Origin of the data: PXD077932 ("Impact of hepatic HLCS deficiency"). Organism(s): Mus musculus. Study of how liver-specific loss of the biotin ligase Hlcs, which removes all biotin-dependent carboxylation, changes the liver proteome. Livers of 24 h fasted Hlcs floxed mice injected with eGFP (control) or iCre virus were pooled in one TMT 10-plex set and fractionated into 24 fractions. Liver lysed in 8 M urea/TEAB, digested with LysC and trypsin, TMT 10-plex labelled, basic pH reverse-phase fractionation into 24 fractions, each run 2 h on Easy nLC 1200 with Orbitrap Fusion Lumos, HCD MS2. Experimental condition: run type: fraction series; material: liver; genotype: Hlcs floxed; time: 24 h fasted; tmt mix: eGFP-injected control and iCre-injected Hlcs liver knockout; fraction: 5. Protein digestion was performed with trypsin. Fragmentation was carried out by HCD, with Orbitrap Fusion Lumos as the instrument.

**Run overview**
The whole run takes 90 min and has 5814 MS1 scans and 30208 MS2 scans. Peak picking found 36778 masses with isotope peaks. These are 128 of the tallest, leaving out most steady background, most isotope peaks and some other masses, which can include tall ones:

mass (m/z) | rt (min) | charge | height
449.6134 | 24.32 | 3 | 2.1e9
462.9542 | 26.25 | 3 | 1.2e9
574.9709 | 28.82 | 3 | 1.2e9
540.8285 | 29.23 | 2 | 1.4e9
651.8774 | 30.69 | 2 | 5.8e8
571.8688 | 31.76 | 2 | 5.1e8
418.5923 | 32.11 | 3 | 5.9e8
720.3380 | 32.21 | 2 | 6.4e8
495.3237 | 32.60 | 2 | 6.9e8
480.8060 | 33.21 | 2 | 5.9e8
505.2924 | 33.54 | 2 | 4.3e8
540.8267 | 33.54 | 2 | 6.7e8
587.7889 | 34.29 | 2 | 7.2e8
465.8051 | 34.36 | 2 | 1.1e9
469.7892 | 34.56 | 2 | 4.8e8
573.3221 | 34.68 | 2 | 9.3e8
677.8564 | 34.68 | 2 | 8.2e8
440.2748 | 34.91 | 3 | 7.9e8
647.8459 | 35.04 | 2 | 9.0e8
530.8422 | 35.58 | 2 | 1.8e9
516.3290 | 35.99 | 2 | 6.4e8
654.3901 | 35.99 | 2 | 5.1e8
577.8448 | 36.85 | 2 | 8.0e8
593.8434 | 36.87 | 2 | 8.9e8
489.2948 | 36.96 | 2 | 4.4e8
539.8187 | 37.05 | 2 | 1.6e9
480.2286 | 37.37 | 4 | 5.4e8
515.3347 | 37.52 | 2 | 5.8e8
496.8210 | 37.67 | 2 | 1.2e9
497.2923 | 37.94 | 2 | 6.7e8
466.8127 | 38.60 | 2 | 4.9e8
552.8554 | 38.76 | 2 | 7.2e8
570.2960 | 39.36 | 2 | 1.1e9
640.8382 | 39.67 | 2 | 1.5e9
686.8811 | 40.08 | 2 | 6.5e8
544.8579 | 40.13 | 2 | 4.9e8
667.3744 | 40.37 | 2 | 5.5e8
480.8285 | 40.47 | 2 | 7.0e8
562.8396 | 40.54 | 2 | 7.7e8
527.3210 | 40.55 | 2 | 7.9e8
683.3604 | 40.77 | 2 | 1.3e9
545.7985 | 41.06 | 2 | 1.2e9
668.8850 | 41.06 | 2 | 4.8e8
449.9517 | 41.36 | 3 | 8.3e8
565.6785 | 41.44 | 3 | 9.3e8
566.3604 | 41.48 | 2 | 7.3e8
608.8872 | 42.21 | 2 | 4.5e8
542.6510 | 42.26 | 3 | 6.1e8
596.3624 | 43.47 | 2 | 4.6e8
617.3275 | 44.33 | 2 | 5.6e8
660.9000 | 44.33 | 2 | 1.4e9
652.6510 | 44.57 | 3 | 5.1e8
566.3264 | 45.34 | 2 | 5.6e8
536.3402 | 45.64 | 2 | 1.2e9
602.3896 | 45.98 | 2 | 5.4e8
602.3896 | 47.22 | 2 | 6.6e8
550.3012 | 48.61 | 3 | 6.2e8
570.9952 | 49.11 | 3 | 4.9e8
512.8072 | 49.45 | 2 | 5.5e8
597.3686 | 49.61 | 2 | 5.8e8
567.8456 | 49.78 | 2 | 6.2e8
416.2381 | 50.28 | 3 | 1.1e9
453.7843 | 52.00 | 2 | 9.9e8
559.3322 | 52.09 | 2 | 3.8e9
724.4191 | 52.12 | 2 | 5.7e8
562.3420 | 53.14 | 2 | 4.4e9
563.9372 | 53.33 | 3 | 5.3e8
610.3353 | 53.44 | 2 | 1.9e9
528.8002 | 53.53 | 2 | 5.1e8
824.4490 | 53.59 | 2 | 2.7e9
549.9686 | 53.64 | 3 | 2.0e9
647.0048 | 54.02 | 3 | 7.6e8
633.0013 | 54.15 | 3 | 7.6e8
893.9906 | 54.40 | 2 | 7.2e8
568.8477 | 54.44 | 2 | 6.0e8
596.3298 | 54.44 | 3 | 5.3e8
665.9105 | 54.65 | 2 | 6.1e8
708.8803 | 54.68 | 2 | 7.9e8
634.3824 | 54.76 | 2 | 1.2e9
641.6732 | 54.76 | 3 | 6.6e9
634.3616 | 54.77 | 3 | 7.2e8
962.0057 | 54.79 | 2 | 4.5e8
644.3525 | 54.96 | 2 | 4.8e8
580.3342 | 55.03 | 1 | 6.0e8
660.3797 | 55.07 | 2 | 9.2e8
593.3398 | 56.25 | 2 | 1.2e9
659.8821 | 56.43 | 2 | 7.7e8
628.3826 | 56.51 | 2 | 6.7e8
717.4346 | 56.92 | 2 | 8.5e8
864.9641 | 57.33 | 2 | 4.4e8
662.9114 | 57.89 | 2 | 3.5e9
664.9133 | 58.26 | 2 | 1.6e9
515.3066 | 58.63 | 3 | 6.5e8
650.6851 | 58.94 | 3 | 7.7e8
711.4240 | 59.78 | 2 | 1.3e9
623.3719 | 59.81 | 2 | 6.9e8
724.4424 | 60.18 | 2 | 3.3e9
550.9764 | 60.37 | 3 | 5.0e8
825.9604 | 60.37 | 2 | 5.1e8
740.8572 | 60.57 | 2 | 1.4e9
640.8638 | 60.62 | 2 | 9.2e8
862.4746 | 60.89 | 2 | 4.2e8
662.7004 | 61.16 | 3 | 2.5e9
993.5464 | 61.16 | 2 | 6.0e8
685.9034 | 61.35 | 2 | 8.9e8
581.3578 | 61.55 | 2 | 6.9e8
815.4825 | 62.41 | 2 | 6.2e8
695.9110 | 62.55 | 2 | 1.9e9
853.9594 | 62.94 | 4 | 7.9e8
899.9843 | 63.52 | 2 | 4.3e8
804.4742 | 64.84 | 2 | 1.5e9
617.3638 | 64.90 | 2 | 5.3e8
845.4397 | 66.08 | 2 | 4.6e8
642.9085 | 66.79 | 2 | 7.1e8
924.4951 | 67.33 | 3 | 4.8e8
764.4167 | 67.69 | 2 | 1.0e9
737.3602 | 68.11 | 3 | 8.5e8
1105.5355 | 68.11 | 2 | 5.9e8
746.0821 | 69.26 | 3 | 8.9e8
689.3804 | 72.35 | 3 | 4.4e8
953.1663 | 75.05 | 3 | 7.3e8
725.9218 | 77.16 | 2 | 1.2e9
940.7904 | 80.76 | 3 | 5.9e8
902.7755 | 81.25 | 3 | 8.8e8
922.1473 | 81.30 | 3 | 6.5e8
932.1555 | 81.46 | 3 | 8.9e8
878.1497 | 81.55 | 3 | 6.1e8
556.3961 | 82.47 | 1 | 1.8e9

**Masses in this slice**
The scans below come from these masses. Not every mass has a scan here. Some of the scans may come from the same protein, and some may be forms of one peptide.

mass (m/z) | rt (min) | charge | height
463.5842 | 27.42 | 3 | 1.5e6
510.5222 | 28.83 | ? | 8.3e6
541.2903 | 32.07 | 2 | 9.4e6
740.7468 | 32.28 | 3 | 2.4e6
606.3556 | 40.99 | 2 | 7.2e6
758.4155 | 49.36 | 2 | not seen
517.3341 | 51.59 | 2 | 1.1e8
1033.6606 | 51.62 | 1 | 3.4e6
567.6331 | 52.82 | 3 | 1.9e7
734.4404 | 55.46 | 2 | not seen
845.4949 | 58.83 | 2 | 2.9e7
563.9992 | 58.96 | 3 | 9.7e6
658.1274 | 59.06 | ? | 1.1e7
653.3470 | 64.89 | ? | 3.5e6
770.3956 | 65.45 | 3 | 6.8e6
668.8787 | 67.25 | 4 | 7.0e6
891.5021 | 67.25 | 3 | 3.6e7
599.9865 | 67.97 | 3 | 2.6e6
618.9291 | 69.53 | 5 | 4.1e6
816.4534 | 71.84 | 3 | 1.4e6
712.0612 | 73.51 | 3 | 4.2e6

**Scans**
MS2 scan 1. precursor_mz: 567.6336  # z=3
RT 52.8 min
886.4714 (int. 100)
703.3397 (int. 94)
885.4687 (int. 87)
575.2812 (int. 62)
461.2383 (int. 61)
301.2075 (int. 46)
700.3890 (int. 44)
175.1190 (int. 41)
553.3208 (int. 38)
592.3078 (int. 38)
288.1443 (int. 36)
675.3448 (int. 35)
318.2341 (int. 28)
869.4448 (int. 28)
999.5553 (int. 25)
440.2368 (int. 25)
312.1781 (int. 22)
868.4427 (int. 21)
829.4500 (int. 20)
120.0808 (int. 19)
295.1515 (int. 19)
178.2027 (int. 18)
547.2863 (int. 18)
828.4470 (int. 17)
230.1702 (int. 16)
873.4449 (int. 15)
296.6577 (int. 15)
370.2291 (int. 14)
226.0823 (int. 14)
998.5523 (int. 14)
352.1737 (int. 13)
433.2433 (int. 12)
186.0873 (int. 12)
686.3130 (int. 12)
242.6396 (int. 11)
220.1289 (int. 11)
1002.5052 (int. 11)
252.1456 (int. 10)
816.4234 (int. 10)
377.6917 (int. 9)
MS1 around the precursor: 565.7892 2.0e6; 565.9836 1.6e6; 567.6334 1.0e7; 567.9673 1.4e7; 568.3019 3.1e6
Proposed peptide: [+229.1629]-AC[+57.0215]NQLGQFLQHR (prob. 99%)
Source protein: AP-2 complex subunit alpha-2 (Ap2a2, P17427) (or a close relative)
Peak labels:
* 120.0808 = imm F
* 175.1190 = y1
* 186.0873 = internal-GQ
* 230.1702 = intact tag
* 295.1515 = y2-NH3
* 301.2075 = b1
* 312.1781 = y2
* 433.2433 = a2
* 440.2368 = y3
* 461.2383 = b2
* 547.2863 = a3
* 553.3208 = y4
* 575.2812 = b3
* 675.3448 = a4
* 686.3130 = b4-NH3
* 700.3890 = y5
* 703.3397 = b4
* 816.4234 = b5
* 828.4470 = y6
* 868.4427 = y7-NH3
* 873.4449 = b6
* 885.4687 = y7
* 998.5523 = y8

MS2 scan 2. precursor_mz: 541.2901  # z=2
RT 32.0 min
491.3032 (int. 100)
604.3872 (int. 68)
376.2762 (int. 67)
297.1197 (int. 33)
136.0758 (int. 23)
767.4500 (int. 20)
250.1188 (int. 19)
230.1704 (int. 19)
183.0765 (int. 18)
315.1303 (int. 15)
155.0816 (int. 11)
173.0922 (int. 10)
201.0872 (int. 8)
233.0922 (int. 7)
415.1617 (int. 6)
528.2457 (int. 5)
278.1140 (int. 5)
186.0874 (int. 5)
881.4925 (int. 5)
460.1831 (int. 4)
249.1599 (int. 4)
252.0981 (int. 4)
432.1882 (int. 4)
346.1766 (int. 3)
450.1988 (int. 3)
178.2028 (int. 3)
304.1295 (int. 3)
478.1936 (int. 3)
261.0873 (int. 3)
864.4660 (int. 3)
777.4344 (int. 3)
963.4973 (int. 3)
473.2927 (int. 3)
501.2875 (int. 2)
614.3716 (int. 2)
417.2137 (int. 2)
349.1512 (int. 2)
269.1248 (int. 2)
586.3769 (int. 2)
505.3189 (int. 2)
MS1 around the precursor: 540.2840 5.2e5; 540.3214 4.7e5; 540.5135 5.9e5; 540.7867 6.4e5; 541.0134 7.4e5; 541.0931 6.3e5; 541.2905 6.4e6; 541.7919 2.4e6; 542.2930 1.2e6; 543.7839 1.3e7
Proposed peptide: EANYIDK[+229.1629] (prob. 99%)
Source protein: Quinone oxidoreductase (Cryz, P47199)
Peak labels:
* 136.0758 = imm Y
* 173.0922 = a2
* 183.0765 = b2-H2O
* 186.0874 = internal-AN
* 201.0872 = b2
* 230.1704 = intact tag
* 250.1188 = internal-NY-CO
* 278.1140 = internal-NY
* 297.1197 = b3-H2O
* 315.1303 = b3
* 349.1512 = internal-ANY
* 376.2762 = y1
* 450.1988 = a4
* 460.1831 = b4-H2O
* 473.2927 = y2-H2O
* 478.1936 = b4
* 491.3032 = y2
* 586.3769 = y3-H2O
* 604.3872 = y3
* 767.4500 = y4
* 864.4660 = y5-NH3
* 881.4925 = y5

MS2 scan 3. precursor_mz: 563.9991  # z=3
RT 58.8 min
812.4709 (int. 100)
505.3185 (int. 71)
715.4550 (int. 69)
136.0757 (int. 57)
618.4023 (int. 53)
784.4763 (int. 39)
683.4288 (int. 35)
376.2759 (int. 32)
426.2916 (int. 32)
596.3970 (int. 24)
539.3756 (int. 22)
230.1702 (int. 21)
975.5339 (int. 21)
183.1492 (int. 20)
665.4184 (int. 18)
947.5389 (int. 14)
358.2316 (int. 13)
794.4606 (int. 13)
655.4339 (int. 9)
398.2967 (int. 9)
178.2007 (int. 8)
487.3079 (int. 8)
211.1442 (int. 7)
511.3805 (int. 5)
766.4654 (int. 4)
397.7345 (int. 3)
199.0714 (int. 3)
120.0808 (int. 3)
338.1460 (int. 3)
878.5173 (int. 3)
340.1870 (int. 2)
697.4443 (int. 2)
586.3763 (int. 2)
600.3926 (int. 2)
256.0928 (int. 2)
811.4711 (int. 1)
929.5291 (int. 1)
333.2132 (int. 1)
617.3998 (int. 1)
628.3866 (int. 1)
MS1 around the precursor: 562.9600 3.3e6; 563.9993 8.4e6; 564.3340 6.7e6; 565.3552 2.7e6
Proposed peptide: [+229.1629]-PVIGSEYPLEK[+229.1629] (prob. 99%)
Source protein: Quinone oxidoreductase (Cryz, P47199)
Peak labels:
* 136.0757 = imm Y
* 183.1492 = internal-PL-CO
* 211.1442 = internal-PL
* 230.1702 = intact tag
* 340.1870 = internal-PLE
* 358.2316 = y4²⁺
* 376.2759 = y1
* 398.2967 = a2
* 426.2916 = b2
* 487.3079 = y2-H2O
* 505.3185 = y2
* 511.3805 = a3
* 539.3756 = b3
* 596.3970 = b4
* 600.3926 = y3-H2O
* 618.4023 = y3
* 655.4339 = a5
* 665.4184 = b5-H2O
* 683.4288 = b5
* 697.4443 = y4-H2O
* 715.4550 = y4
* 784.4763 = a6
* 794.4606 = b6-H2O
* 812.4709 = b6
* 878.5173 = y5
* 947.5389 = a7
* 975.5339 = b7

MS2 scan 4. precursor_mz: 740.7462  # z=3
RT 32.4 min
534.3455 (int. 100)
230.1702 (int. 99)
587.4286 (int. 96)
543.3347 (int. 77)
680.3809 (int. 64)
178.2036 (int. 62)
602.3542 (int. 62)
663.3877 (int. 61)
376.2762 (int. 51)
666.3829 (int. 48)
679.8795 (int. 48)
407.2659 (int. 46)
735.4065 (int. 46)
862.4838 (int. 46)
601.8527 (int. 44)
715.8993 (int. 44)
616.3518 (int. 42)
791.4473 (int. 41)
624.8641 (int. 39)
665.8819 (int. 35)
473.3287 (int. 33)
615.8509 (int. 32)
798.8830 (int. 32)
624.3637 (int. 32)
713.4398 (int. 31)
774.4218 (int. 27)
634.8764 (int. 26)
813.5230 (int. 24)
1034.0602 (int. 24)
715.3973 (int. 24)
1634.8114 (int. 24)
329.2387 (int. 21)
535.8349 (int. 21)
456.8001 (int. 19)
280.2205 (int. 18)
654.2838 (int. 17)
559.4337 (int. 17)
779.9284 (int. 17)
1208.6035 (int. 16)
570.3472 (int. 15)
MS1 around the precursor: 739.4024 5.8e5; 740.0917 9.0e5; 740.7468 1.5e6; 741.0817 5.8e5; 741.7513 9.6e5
Proposed peptide: [+229.1629]-K[+229.1629]PEVTGC[+57.0215]QAQEGTK[+229.1629] (prob. 99%)
Source protein: Processing of 1, ribonuclease P/MRP family, (S. cerevisiae) (Pop1, Q8K205)
Peak labels:
* 230.1702 = intact tag
* 376.2762 = y1
* 407.2659 = b3²⁺
* 456.8001 = b4²⁺
* 534.3455 = y3
* 535.8349 = b6²⁺
* 559.4337 = a1
* 587.4286 = b1
* 615.8509 = b7²⁺
* 616.3518 = b7²⁺ M+1
* 663.3877 = y4
* 679.8795 = b8²⁺
* 680.3809 = b8²⁺ M+1
* 715.3973 = b9²⁺
* 774.4218 = y5-NH3
* 791.4473 = y5
* 813.5230 = b3
* 862.4838 = y6

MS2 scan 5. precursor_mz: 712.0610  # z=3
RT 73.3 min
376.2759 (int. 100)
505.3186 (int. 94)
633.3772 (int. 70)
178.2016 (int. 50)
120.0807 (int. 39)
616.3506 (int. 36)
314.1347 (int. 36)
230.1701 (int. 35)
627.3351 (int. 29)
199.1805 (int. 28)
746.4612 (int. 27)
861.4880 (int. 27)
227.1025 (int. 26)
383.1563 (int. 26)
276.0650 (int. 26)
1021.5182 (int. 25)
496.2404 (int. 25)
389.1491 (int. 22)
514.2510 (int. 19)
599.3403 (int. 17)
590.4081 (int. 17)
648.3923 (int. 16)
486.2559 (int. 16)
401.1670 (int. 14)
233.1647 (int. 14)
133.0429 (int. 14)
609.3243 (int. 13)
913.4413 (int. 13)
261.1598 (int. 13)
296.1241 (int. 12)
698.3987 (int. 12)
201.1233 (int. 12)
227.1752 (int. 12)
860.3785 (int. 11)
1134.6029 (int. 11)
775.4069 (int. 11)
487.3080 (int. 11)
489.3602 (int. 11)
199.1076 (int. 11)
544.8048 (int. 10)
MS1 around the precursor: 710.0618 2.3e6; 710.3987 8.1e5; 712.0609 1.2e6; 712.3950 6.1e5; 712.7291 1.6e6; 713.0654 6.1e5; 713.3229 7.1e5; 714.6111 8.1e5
Proposed peptide: ILPESSILFLC[+57.0215]DLQEK[+229.1629] (prob. 99%)
Source protein: Isochorismatase domain-containing protein 2A (Isoc2a, P85094)
Peak labels:
* 120.0807 = imm F
* 133.0429 = imm C(cam)
* 199.1076 = internal-PE-CO
* 199.1805 = a2
* 201.1233 = internal-SI
* 227.1025 = internal-PE
* 227.1752 = b2
* 230.1701 = intact tag
* 233.1647 = internal-LF-CO
* 261.1598 = internal-LF
* 276.0650 = internal-C[+57.0215]D
* 296.1241 = internal-PES-H2O
* 314.1347 = internal-PES
* 376.2759 = y1
* 389.1491 = internal-LC[+57.0215]D
* 401.1670 = internal-PESS
* 487.3080 = y2-H2O
* 505.3186 = y2
* 514.2510 = internal-PESSI
* 599.3403 = a6
* 609.3243 = b6-H2O
* 616.3506 = y3-NH3
* 627.3351 = b6
* 633.3772 = y3
* 746.4612 = y4
* 861.4880 = y5
* 1021.5182 = y6
* 1134.6029 = y7

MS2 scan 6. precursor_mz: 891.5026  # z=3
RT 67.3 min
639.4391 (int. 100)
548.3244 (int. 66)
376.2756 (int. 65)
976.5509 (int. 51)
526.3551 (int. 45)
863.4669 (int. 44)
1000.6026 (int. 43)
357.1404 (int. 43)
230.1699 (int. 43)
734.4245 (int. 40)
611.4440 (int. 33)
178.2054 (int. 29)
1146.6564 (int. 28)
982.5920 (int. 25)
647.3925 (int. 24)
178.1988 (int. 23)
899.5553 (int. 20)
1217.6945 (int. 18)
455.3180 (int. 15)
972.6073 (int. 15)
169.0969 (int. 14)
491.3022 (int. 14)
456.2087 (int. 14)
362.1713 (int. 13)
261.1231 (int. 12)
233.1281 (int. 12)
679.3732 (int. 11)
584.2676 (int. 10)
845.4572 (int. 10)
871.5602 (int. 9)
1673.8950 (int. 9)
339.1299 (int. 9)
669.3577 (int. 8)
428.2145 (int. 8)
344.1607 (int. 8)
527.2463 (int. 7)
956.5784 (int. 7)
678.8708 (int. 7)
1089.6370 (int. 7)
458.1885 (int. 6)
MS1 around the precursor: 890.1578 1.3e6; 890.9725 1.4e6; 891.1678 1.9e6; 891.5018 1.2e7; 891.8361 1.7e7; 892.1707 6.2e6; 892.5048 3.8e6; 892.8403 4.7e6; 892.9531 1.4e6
Proposed peptide: K[+229.1629]PALPYTPGSDVAGIIESVGDK[+229.1629] (prob. 98%)
Source protein: Quinone oxidoreductase (Cryz, P47199)
Peak labels:
* 169.0969 = internal-PA
* 230.1699 = intact tag
* 233.1281 = internal-PY-CO
* 261.1231 = internal-PY
* 344.1607 = internal-PYT-H2O
* 357.1404 = internal-PGSD
* 362.1713 = internal-PYT
* 376.2756 = y1
* 455.3180 = b2
* 456.2087 = internal-PGSDV
* 491.3022 = y2
* 526.3551 = b3
* 527.2463 = internal-PGSDVA
* 548.3244 = y3
* 611.4440 = a4
* 639.4391 = b4
* 647.3925 = y4
* 678.8708 = b11²⁺
* 679.3732 = b11²⁺ M+1
* 734.4245 = y5
* 845.4572 = y6-H2O
* 863.4669 = y6
* 871.5602 = a6
* 899.5553 = b6
* 972.6073 = a7
* 976.5509 = y7
* 982.5920 = b7-H2O
* 1000.6026 = b7
* 1089.6370 = y8
* 1146.6564 = y9
* 1217.6945 = y10

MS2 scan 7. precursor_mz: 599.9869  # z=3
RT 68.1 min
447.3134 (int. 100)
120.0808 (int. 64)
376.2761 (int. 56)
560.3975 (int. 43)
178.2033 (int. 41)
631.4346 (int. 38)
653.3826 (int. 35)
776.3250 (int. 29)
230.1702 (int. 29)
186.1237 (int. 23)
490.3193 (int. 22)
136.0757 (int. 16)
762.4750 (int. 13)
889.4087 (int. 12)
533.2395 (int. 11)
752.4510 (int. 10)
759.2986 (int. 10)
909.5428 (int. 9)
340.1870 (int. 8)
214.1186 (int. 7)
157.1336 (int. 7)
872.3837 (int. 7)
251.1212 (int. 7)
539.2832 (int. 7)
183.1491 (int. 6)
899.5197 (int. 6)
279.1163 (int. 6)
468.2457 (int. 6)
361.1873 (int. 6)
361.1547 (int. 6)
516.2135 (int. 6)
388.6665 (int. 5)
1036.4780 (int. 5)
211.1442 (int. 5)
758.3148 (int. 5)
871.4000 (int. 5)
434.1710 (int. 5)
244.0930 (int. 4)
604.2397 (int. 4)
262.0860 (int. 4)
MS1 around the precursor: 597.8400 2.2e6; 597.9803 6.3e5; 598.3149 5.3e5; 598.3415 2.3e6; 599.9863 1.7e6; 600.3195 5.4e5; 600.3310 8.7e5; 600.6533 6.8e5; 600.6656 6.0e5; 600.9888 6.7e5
Proposed peptide: TAM[+15.9949]NVNEIFMAIAK[+229.1629] (prob. 99%)
Source protein: Ras-related protein Rab-5C (Rab5c, P35278)
Peak labels:
* 120.0808 = imm F
* 186.1237 = internal-NV-CO
* 214.1186 = internal-NV
* 230.1702 = intact tag
* 244.0930 = internal-NE
* 251.1212 = internal-FM-CO
* 262.0860 = internal-M[+15.9949]N
* 279.1163 = internal-FM
* 361.1547 = internal-M[+15.9949]NV
* 376.2761 = y1
* 434.1710 = b4
* 447.3134 = y2
* 516.2135 = b5-NH3
* 533.2395 = b5
* 560.3975 = y3
* 631.4346 = y4
* 758.3148 = b7-H2O
* 759.2986 = b7-NH3
* 762.4750 = y5
* 776.3250 = b7
* 871.4000 = b8-H2O
* 872.3837 = b8-NH3
* 889.4087 = b8
* 909.5428 = y6
* 1036.4780 = b9

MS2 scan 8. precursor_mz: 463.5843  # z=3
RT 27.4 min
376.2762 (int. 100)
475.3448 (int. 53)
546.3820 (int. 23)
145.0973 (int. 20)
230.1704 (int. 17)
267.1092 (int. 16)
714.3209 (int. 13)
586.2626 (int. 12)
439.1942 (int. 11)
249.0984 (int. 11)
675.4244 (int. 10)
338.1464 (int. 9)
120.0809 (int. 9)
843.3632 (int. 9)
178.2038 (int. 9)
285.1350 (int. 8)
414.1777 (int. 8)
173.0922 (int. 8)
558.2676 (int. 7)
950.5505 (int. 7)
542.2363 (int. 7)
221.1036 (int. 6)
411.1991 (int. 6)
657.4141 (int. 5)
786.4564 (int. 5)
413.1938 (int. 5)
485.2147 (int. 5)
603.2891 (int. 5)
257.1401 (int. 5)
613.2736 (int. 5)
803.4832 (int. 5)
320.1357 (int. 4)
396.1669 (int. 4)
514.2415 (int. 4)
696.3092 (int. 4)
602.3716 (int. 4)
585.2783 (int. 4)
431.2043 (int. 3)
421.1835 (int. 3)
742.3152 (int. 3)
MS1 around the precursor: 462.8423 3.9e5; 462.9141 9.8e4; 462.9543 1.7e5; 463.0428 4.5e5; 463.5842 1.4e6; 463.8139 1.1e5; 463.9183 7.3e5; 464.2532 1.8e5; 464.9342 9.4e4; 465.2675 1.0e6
Proposed peptide: TAEHFQEAVK[+229.1629] (prob. 99%)
Source protein: 45 kDa calcium-binding protein (Sdf4, Q61112)
Peak labels:
* 120.0809 = imm F
* 145.0973 = a2
* 173.0922 = b2
* 230.1704 = intact tag
* 249.0984 = internal-EH-H2O
* 257.1401 = internal-HF-CO
* 267.1092 = internal-EH
* 285.1350 = internal-HF
* 320.1357 = internal-AEH-H2O
* 338.1464 = internal-AEH
* 376.2762 = y1
* 396.1669 = internal-EHF-H2O
* 411.1991 = a4
* 413.1938 = internal-HFQ
* 414.1777 = internal-EHF
* 421.1835 = b4-H2O
* 439.1942 = b4
* 475.3448 = y2
* 485.2147 = internal-AEHF
* 542.2363 = internal-EHFQ
* 546.3820 = y3
* 558.2676 = a5
* 586.2626 = b5
* 657.4141 = y4-H2O
* 675.4244 = y4
* 696.3092 = b6-H2O
* 714.3209 = b6
* 786.4564 = y5-NH3
* 803.4832 = y5
* 843.3632 = b7
* 950.5505 = y6

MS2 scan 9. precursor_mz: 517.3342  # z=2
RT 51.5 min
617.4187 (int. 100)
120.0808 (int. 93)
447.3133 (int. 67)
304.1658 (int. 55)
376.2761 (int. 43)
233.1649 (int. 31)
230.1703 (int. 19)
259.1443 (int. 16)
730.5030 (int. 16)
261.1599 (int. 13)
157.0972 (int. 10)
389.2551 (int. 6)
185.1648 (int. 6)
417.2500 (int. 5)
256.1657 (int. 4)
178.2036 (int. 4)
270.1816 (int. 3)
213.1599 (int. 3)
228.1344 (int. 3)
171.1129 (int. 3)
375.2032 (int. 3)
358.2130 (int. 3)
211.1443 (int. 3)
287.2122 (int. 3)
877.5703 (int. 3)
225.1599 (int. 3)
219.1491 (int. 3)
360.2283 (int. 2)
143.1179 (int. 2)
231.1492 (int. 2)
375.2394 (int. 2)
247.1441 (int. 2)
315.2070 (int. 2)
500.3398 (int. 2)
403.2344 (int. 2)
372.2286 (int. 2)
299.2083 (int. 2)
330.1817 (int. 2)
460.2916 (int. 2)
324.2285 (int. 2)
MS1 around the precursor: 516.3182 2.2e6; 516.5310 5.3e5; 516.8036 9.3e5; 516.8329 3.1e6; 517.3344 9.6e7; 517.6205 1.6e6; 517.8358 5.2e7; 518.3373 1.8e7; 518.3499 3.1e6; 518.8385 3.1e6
Proposed peptide: GVFIVAAK[+229.1629] (prob. 95%)
Source protein: 3-ketoacyl-CoA thiolase, mitochondrial (Acaa2, Q8BWT1)
Peak labels:
* 120.0808 = imm F
* 143.1179 = internal-VA-CO
* 157.0972 = b2
* 171.1129 = internal-VA
* 185.1648 = internal-IV-CO
* 213.1599 = internal-IV
* 219.1491 = internal-VF-CO
* 230.1703 = intact tag
* 233.1649 = internal-FI-CO
* 247.1441 = internal-VF
* 261.1599 = internal-FI
* 304.1658 = b3
* 360.2283 = internal-VFI
* 376.2761 = y1
* 389.2551 = a4
* 417.2500 = b4
* 447.3133 = y2
* 500.3398 = y3-H2O
* 617.4187 = y4
* 730.5030 = y5
* 877.5703 = y6

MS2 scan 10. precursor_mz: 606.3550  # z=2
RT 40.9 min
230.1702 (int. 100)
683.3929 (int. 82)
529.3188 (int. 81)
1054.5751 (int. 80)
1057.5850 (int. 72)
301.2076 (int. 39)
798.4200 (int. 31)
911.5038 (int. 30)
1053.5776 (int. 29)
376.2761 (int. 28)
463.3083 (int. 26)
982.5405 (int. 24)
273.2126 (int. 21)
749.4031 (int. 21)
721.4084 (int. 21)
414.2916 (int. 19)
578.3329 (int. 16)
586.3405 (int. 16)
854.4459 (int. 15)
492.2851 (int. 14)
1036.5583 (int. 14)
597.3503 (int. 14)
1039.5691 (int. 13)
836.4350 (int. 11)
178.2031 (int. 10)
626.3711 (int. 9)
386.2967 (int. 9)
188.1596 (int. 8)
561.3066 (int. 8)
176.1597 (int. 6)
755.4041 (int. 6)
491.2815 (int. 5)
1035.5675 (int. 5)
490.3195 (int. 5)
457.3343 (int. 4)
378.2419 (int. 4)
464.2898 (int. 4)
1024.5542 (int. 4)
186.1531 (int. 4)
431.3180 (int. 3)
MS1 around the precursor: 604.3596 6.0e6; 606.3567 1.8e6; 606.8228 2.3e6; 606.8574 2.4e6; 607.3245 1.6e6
Proposed peptide: [+229.1629]-ALDGYSK[+229.1629] (prob. 99%)
Source protein: AP-2 complex subunit alpha-2 (Ap2a2, P17427) (or a close relative)
Peak labels:
* 230.1702 = intact tag
* 273.2126 = a1
* 301.2076 = b1
* 376.2761 = y1
* 386.2967 = a2
* 414.2916 = b2
* 463.3083 = y2
* 529.3188 = b3
* 586.3405 = b4
* 597.3503 = parent-H2O²⁺
* 626.3711 = y3
* 683.3929 = y4
* 721.4084 = a5
* 749.4031 = b5
* 798.4200 = y5
* 836.4350 = b6
* 911.5038 = y6

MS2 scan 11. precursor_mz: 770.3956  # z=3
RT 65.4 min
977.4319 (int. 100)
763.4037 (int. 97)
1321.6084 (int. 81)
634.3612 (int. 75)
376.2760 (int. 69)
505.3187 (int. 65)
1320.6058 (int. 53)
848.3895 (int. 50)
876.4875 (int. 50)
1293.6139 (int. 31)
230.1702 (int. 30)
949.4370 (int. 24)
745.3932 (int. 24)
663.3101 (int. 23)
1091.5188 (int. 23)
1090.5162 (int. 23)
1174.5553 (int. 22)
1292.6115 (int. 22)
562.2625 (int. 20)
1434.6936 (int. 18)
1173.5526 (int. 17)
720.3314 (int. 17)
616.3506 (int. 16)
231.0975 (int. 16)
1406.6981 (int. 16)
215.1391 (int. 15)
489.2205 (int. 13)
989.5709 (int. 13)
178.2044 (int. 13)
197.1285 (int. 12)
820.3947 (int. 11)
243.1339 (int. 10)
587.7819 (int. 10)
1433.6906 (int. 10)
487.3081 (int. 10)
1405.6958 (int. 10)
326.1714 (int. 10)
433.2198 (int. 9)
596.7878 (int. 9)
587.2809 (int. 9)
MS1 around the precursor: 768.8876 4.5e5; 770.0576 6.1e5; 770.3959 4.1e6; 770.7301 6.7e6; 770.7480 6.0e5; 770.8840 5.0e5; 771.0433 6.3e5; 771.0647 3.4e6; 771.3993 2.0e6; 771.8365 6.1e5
Proposed peptide: RFEETGQELTELLEEEK[+229.1629] (prob. 99%)
Source protein: ADP-ribosylation factor-like protein 3 (Arl3, Q9WUL7)
Peak labels:
* 197.1285 = internal-LT-H2O
* 215.1391 = internal-LT
* 230.1702 = intact tag
* 231.0975 = internal-ET
* 243.1339 = internal-EL
* 376.2760 = y1
* 433.2198 = b3
* 487.3081 = y2-H2O
* 489.2205 = b8²⁺
* 505.3187 = y2
* 562.2625 = b4
* 587.2809 = b10-H2O²⁺
* 587.7819 = b10-H2O²⁺ M+1
* 616.3506 = y3-H2O
* 634.3612 = y3
* 663.3101 = b5
* 720.3314 = b6
* 745.3932 = y4-H2O
* 763.4037 = y4
* 820.3947 = a7
* 848.3895 = b7
* 876.4875 = y5
* 949.4370 = a8
* 977.4319 = b8
* 989.5709 = y6
* 1090.5162 = b9
* 1091.5188 = b9 M+1
* 1173.5526 = b10-H2O
* 1174.5553 = b10-H2O M+1
* 1292.6115 = a11
* 1293.6139 = a11 M+1
* 1320.6058 = b11
* 1321.6084 = b11 M+1
* 1405.6958 = a12
* 1406.6981 = a12 M+1
* 1433.6906 = b12

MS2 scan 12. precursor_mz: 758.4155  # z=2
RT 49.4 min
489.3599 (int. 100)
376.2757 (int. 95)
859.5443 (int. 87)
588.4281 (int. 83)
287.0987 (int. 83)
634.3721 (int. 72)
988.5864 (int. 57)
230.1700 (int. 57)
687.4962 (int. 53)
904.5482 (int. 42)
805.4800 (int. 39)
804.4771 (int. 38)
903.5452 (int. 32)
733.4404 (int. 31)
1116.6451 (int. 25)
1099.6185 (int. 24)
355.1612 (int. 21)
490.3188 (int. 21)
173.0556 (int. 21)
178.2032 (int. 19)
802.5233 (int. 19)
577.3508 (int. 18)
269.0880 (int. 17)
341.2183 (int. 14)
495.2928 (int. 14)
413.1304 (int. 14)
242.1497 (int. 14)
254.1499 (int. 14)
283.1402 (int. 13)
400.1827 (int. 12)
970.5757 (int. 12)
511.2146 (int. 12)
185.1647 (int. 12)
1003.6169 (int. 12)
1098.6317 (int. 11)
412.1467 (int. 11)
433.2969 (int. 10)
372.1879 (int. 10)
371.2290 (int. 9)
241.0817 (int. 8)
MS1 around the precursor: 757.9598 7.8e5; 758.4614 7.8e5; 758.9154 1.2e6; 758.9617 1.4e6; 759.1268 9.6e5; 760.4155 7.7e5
Proposed peptide: DGNIQEGDVVLK[+229.1629] (prob. 99%)
Source protein: Tight junction protein 1 (Tjp1, P39447)
Peak labels:
* 173.0556 = b2
* 230.1700 = intact tag
* 242.1497 = internal-IQ
* 269.0880 = b3-H2O
* 287.0987 = b3
* 372.1879 = a4
* 376.2757 = y1
* 400.1827 = b4
* 489.3599 = y2
* 511.2146 = b5-NH3
* 588.4281 = y3
* 687.4962 = y4
* 802.5233 = y5
* 859.5443 = y6
* 970.5757 = y7-H2O
* 988.5864 = y7
* 1098.6317 = y8-H2O
* 1099.6185 = y8-NH3
* 1116.6451 = y8

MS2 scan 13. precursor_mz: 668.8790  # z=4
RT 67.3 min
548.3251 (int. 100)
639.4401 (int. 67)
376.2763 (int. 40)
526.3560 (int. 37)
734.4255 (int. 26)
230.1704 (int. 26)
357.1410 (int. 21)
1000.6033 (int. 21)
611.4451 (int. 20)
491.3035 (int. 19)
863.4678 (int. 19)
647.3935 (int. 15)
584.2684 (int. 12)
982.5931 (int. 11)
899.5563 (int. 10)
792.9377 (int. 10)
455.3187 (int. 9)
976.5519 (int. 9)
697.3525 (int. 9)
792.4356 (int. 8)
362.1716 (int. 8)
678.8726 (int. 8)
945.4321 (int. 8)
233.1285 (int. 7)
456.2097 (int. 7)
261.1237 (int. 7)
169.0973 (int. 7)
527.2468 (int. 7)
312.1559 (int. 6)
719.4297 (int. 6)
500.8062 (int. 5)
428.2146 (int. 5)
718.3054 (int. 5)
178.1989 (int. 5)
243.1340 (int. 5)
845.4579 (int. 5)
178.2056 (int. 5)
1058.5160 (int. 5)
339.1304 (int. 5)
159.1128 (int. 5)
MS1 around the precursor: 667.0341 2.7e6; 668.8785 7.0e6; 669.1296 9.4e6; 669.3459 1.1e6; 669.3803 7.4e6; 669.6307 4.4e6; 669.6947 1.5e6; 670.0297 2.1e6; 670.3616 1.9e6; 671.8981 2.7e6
The same neutral mass as scan 6, at another charge and at about the same time. The peaks in common include scan 6's b11²⁺, y1, y2, y3, y4, y5, y6 and y7.
Proposed peptide: K[+229.1629]PALPYTPGSDVAGIIESVGDK[+229.1629] (prob. 95%)
Source protein: Quinone oxidoreductase (Cryz, P47199)
Peak labels:
* 169.0973 = internal-PA
* 230.1704 = intact tag
* 233.1285 = internal-PY-CO
* 243.1340 = internal-IE
* 261.1237 = internal-PY
* 357.1410 = internal-PGSD
* 362.1716 = internal-PYT
* 376.2763 = y1
* 455.3187 = b2
* 456.2097 = internal-PGSDV
* 491.3035 = y2
* 500.8062 = b7²⁺
* 526.3560 = b3
* 527.2468 = internal-PGSDVA
* 548.3251 = y3
* 611.4451 = a4
* 639.4401 = b4
* 647.3935 = y4
* 678.8726 = b11²⁺
* 734.4255 = y5
* 792.4356 = b14²⁺
* 792.9377 = b14²⁺ M+1
* 845.4579 = y6-H2O
* 863.4678 = y6
* 899.5563 = b6
* 976.5519 = y7
* 982.5931 = b7-H2O
* 1000.6033 = b7

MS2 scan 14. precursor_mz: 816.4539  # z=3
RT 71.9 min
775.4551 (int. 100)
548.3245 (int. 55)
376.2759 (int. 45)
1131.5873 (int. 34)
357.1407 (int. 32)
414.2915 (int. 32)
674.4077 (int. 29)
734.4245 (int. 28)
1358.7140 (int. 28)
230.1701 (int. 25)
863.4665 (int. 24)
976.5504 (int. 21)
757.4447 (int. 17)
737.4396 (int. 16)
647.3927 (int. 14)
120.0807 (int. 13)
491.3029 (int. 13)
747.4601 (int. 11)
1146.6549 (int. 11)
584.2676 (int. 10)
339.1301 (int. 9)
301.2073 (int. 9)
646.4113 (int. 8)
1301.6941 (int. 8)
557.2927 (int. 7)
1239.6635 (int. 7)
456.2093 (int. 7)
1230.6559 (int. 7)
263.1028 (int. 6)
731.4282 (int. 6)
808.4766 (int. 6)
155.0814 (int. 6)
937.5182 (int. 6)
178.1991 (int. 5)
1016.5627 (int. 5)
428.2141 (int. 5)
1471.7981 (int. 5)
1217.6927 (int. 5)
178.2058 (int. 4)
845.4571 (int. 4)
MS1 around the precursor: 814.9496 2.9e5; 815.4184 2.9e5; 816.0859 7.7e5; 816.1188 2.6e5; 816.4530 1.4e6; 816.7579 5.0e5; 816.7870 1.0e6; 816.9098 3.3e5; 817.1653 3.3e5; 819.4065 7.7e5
Compared with scan 6, the neutral mass is about 225.15 Da lighter. The peaks in common include that scan's y2, y3, y4, y5, y6, y7, y9 and y10. Shifted by that mass: that scan's b3 to 301.2073 (b1 here), b4 to 414.2915 (b2 here), b6 to 674.4077 (b4 here), b7 to 775.4551 (b5 here).
Proposed peptide: [+229.1629]-ALPYTPGSDVAGIIESVGDK[+229.1629] (prob. 99%)
Source protein: Quinone oxidoreductase (Cryz, P47199)
Peak labels:
* 155.0814 = internal-PG
* 230.1701 = intact tag
* 301.2073 = b1
* 357.1407 = internal-PGSD
* 376.2759 = y1
* 414.2915 = b2
* 456.2093 = internal-PGSDV
* 491.3029 = y2
* 548.3245 = y3
* 646.4113 = a4
* 647.3927 = y4
* 674.4077 = b4
* 734.4245 = y5
* 747.4601 = a5
* 757.4447 = b5-H2O
* 775.4551 = b5
* 845.4571 = y6-H2O
* 863.4665 = y6
* 976.5504 = y7
* 1016.5627 = b8
* 1131.5873 = b9
* 1146.6549 = y9
* 1217.6927 = y10
* 1230.6559 = b10
* 1301.6941 = b11
* 1358.7140 = b12
* 1471.7981 = b13

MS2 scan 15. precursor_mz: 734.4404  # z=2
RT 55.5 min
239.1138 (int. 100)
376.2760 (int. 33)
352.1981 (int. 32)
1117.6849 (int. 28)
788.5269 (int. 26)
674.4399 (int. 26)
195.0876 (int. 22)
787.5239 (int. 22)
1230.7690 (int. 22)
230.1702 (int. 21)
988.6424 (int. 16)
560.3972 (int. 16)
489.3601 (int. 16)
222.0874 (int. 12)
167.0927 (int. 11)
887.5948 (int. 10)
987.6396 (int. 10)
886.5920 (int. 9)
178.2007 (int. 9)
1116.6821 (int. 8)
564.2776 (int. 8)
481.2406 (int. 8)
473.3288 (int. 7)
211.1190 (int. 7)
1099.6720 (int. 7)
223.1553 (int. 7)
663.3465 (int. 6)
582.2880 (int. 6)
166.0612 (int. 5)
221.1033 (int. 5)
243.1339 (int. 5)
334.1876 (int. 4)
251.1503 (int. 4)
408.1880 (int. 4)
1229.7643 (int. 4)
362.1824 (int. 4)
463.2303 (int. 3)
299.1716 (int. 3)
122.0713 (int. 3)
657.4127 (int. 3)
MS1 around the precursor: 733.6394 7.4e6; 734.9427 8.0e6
Proposed peptide: THIETVINALK[+229.1629] (prob. 99%)
Source protein: AP-2 complex subunit alpha-2 (Ap2a2, P17427)
Peak labels:
* 211.1190 = a2
* 221.1033 = b2-H2O
* 223.1553 = internal-HI-CO
* 230.1702 = intact tag
* 239.1138 = b2
* 243.1339 = internal-IE
* 251.1503 = internal-HI
* 299.1716 = internal-INA
* 334.1876 = b3-H2O
* 352.1981 = b3
* 376.2760 = y1
* 463.2303 = b4-H2O
* 481.2406 = b4
* 489.3601 = y2
* 560.3972 = y3
* 564.2776 = b5-H2O
* 582.2880 = b5
* 657.4127 = y4-NH3
* 663.3465 = b6-H2O
* 674.4399 = y4
* 787.5239 = y5
* 886.5920 = y6
* 887.5948 = y6 M+1
* 987.6396 = y7
* 1116.6821 = y8
* 1229.7643 = y9

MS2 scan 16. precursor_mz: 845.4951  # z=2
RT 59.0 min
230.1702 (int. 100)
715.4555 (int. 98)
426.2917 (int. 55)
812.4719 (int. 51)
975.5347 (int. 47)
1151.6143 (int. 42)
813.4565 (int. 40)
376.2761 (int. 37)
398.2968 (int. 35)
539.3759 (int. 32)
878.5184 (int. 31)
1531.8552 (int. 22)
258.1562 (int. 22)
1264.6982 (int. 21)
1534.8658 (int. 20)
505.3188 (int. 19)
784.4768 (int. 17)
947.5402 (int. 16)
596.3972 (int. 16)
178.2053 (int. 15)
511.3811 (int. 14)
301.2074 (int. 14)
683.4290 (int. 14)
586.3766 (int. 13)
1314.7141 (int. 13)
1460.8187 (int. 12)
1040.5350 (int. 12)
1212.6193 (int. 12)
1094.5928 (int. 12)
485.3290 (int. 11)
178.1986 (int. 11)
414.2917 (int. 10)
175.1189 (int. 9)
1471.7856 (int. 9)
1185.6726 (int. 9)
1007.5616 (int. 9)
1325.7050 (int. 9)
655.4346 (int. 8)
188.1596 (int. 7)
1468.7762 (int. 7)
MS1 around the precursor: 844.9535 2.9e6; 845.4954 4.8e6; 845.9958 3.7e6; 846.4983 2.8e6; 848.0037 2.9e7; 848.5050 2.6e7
The same neutral mass as scan 3, at another charge and at about the same time. The peaks in common include that scan's b4, b5, b6, b7, y1, y2, y4 and y5.
Proposed peptide: [+229.1629]-PVIGSEYPLEK[+229.1629] (prob. 99%)
Source protein: Quinone oxidoreductase (Cryz, P47199)
Peak labels:
* 230.1702 = intact tag
* 376.2761 = y1
* 398.2968 = a2
* 426.2917 = b2
* 505.3188 = y2
* 511.3811 = a3
* 539.3759 = b3
* 596.3972 = b4
* 655.4346 = a5
* 683.4290 = b5
* 715.4555 = y4
* 784.4768 = a6
* 812.4719 = b6
* 878.5184 = y5
* 947.5402 = a7
* 975.5347 = b7
* 1007.5616 = y6
* 1094.5928 = y7
* 1151.6143 = y8
* 1185.6726 = b9
* 1264.6982 = y9
* 1314.7141 = b10

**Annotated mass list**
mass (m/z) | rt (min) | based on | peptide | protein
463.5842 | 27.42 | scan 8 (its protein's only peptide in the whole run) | TAEHFQEAVK[+229.1629] | Sdf4 (rests on one peptide)
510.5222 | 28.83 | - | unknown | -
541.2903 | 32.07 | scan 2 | EANYIDK[+229.1629] | Cryz
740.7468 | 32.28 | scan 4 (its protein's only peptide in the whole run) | [+229.1629]-K[+229.1629]PEVTGC[+57.0215]QAQEGTK[+229.1629] | Pop1 (rests on one peptide)
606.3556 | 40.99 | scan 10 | [+229.1629]-ALDGYSK[+229.1629] | Ap2a2 (or a close relative)
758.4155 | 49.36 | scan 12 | DGNIQEGDVVLK[+229.1629] | Tjp1
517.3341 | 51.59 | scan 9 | GVFIVAAK[+229.1629] | Acaa2
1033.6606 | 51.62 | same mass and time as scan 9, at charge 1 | GVFIVAAK[+229.1629] | Acaa2
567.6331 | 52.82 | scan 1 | [+229.1629]-AC[+57.0215]NQLGQFLQHR | Ap2a2 (or a close relative)
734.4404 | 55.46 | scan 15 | THIETVINALK[+229.1629] | Ap2a2
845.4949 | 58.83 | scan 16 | [+229.1629]-PVIGSEYPLEK[+229.1629] | Cryz
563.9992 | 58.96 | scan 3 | [+229.1629]-PVIGSEYPLEK[+229.1629] | Cryz
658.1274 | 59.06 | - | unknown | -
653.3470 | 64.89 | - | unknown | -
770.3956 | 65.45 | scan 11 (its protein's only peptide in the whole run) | RFEETGQELTELLEEEK[+229.1629] | Arl3 (rests on one peptide)
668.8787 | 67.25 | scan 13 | K[+229.1629]PALPYTPGSDVAGIIESVGDK[+229.1629] | Cryz
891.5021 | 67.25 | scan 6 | K[+229.1629]PALPYTPGSDVAGIIESVGDK[+229.1629] | Cryz
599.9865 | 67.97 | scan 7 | TAM[+15.9949]NVNEIFMAIAK[+229.1629] | Rab5c
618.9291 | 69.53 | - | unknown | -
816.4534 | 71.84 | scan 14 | [+229.1629]-ALPYTPGSDVAGIIESVGDK[+229.1629] | Cryz
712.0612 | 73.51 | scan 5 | ILPESSILFLC[+57.0215]DLQEK[+229.1629] | Isoc2a

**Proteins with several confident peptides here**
- Scans 1, 10 and 15: 3 peptides of AP-2 complex subunit alpha-2 (Ap2a2, P17427). These scans cover residues 49-55, 329-340 and 367-377 of its 938 residues. 2 of the peptides could also come from a close relative.
- Scans 2, 3, 6, 13, 14 and 16: 4 peptides of Quinone oxidoreductase (Cryz, P47199). These scans cover residues 62-83, 202-208 and 299-309 of its 331 residues.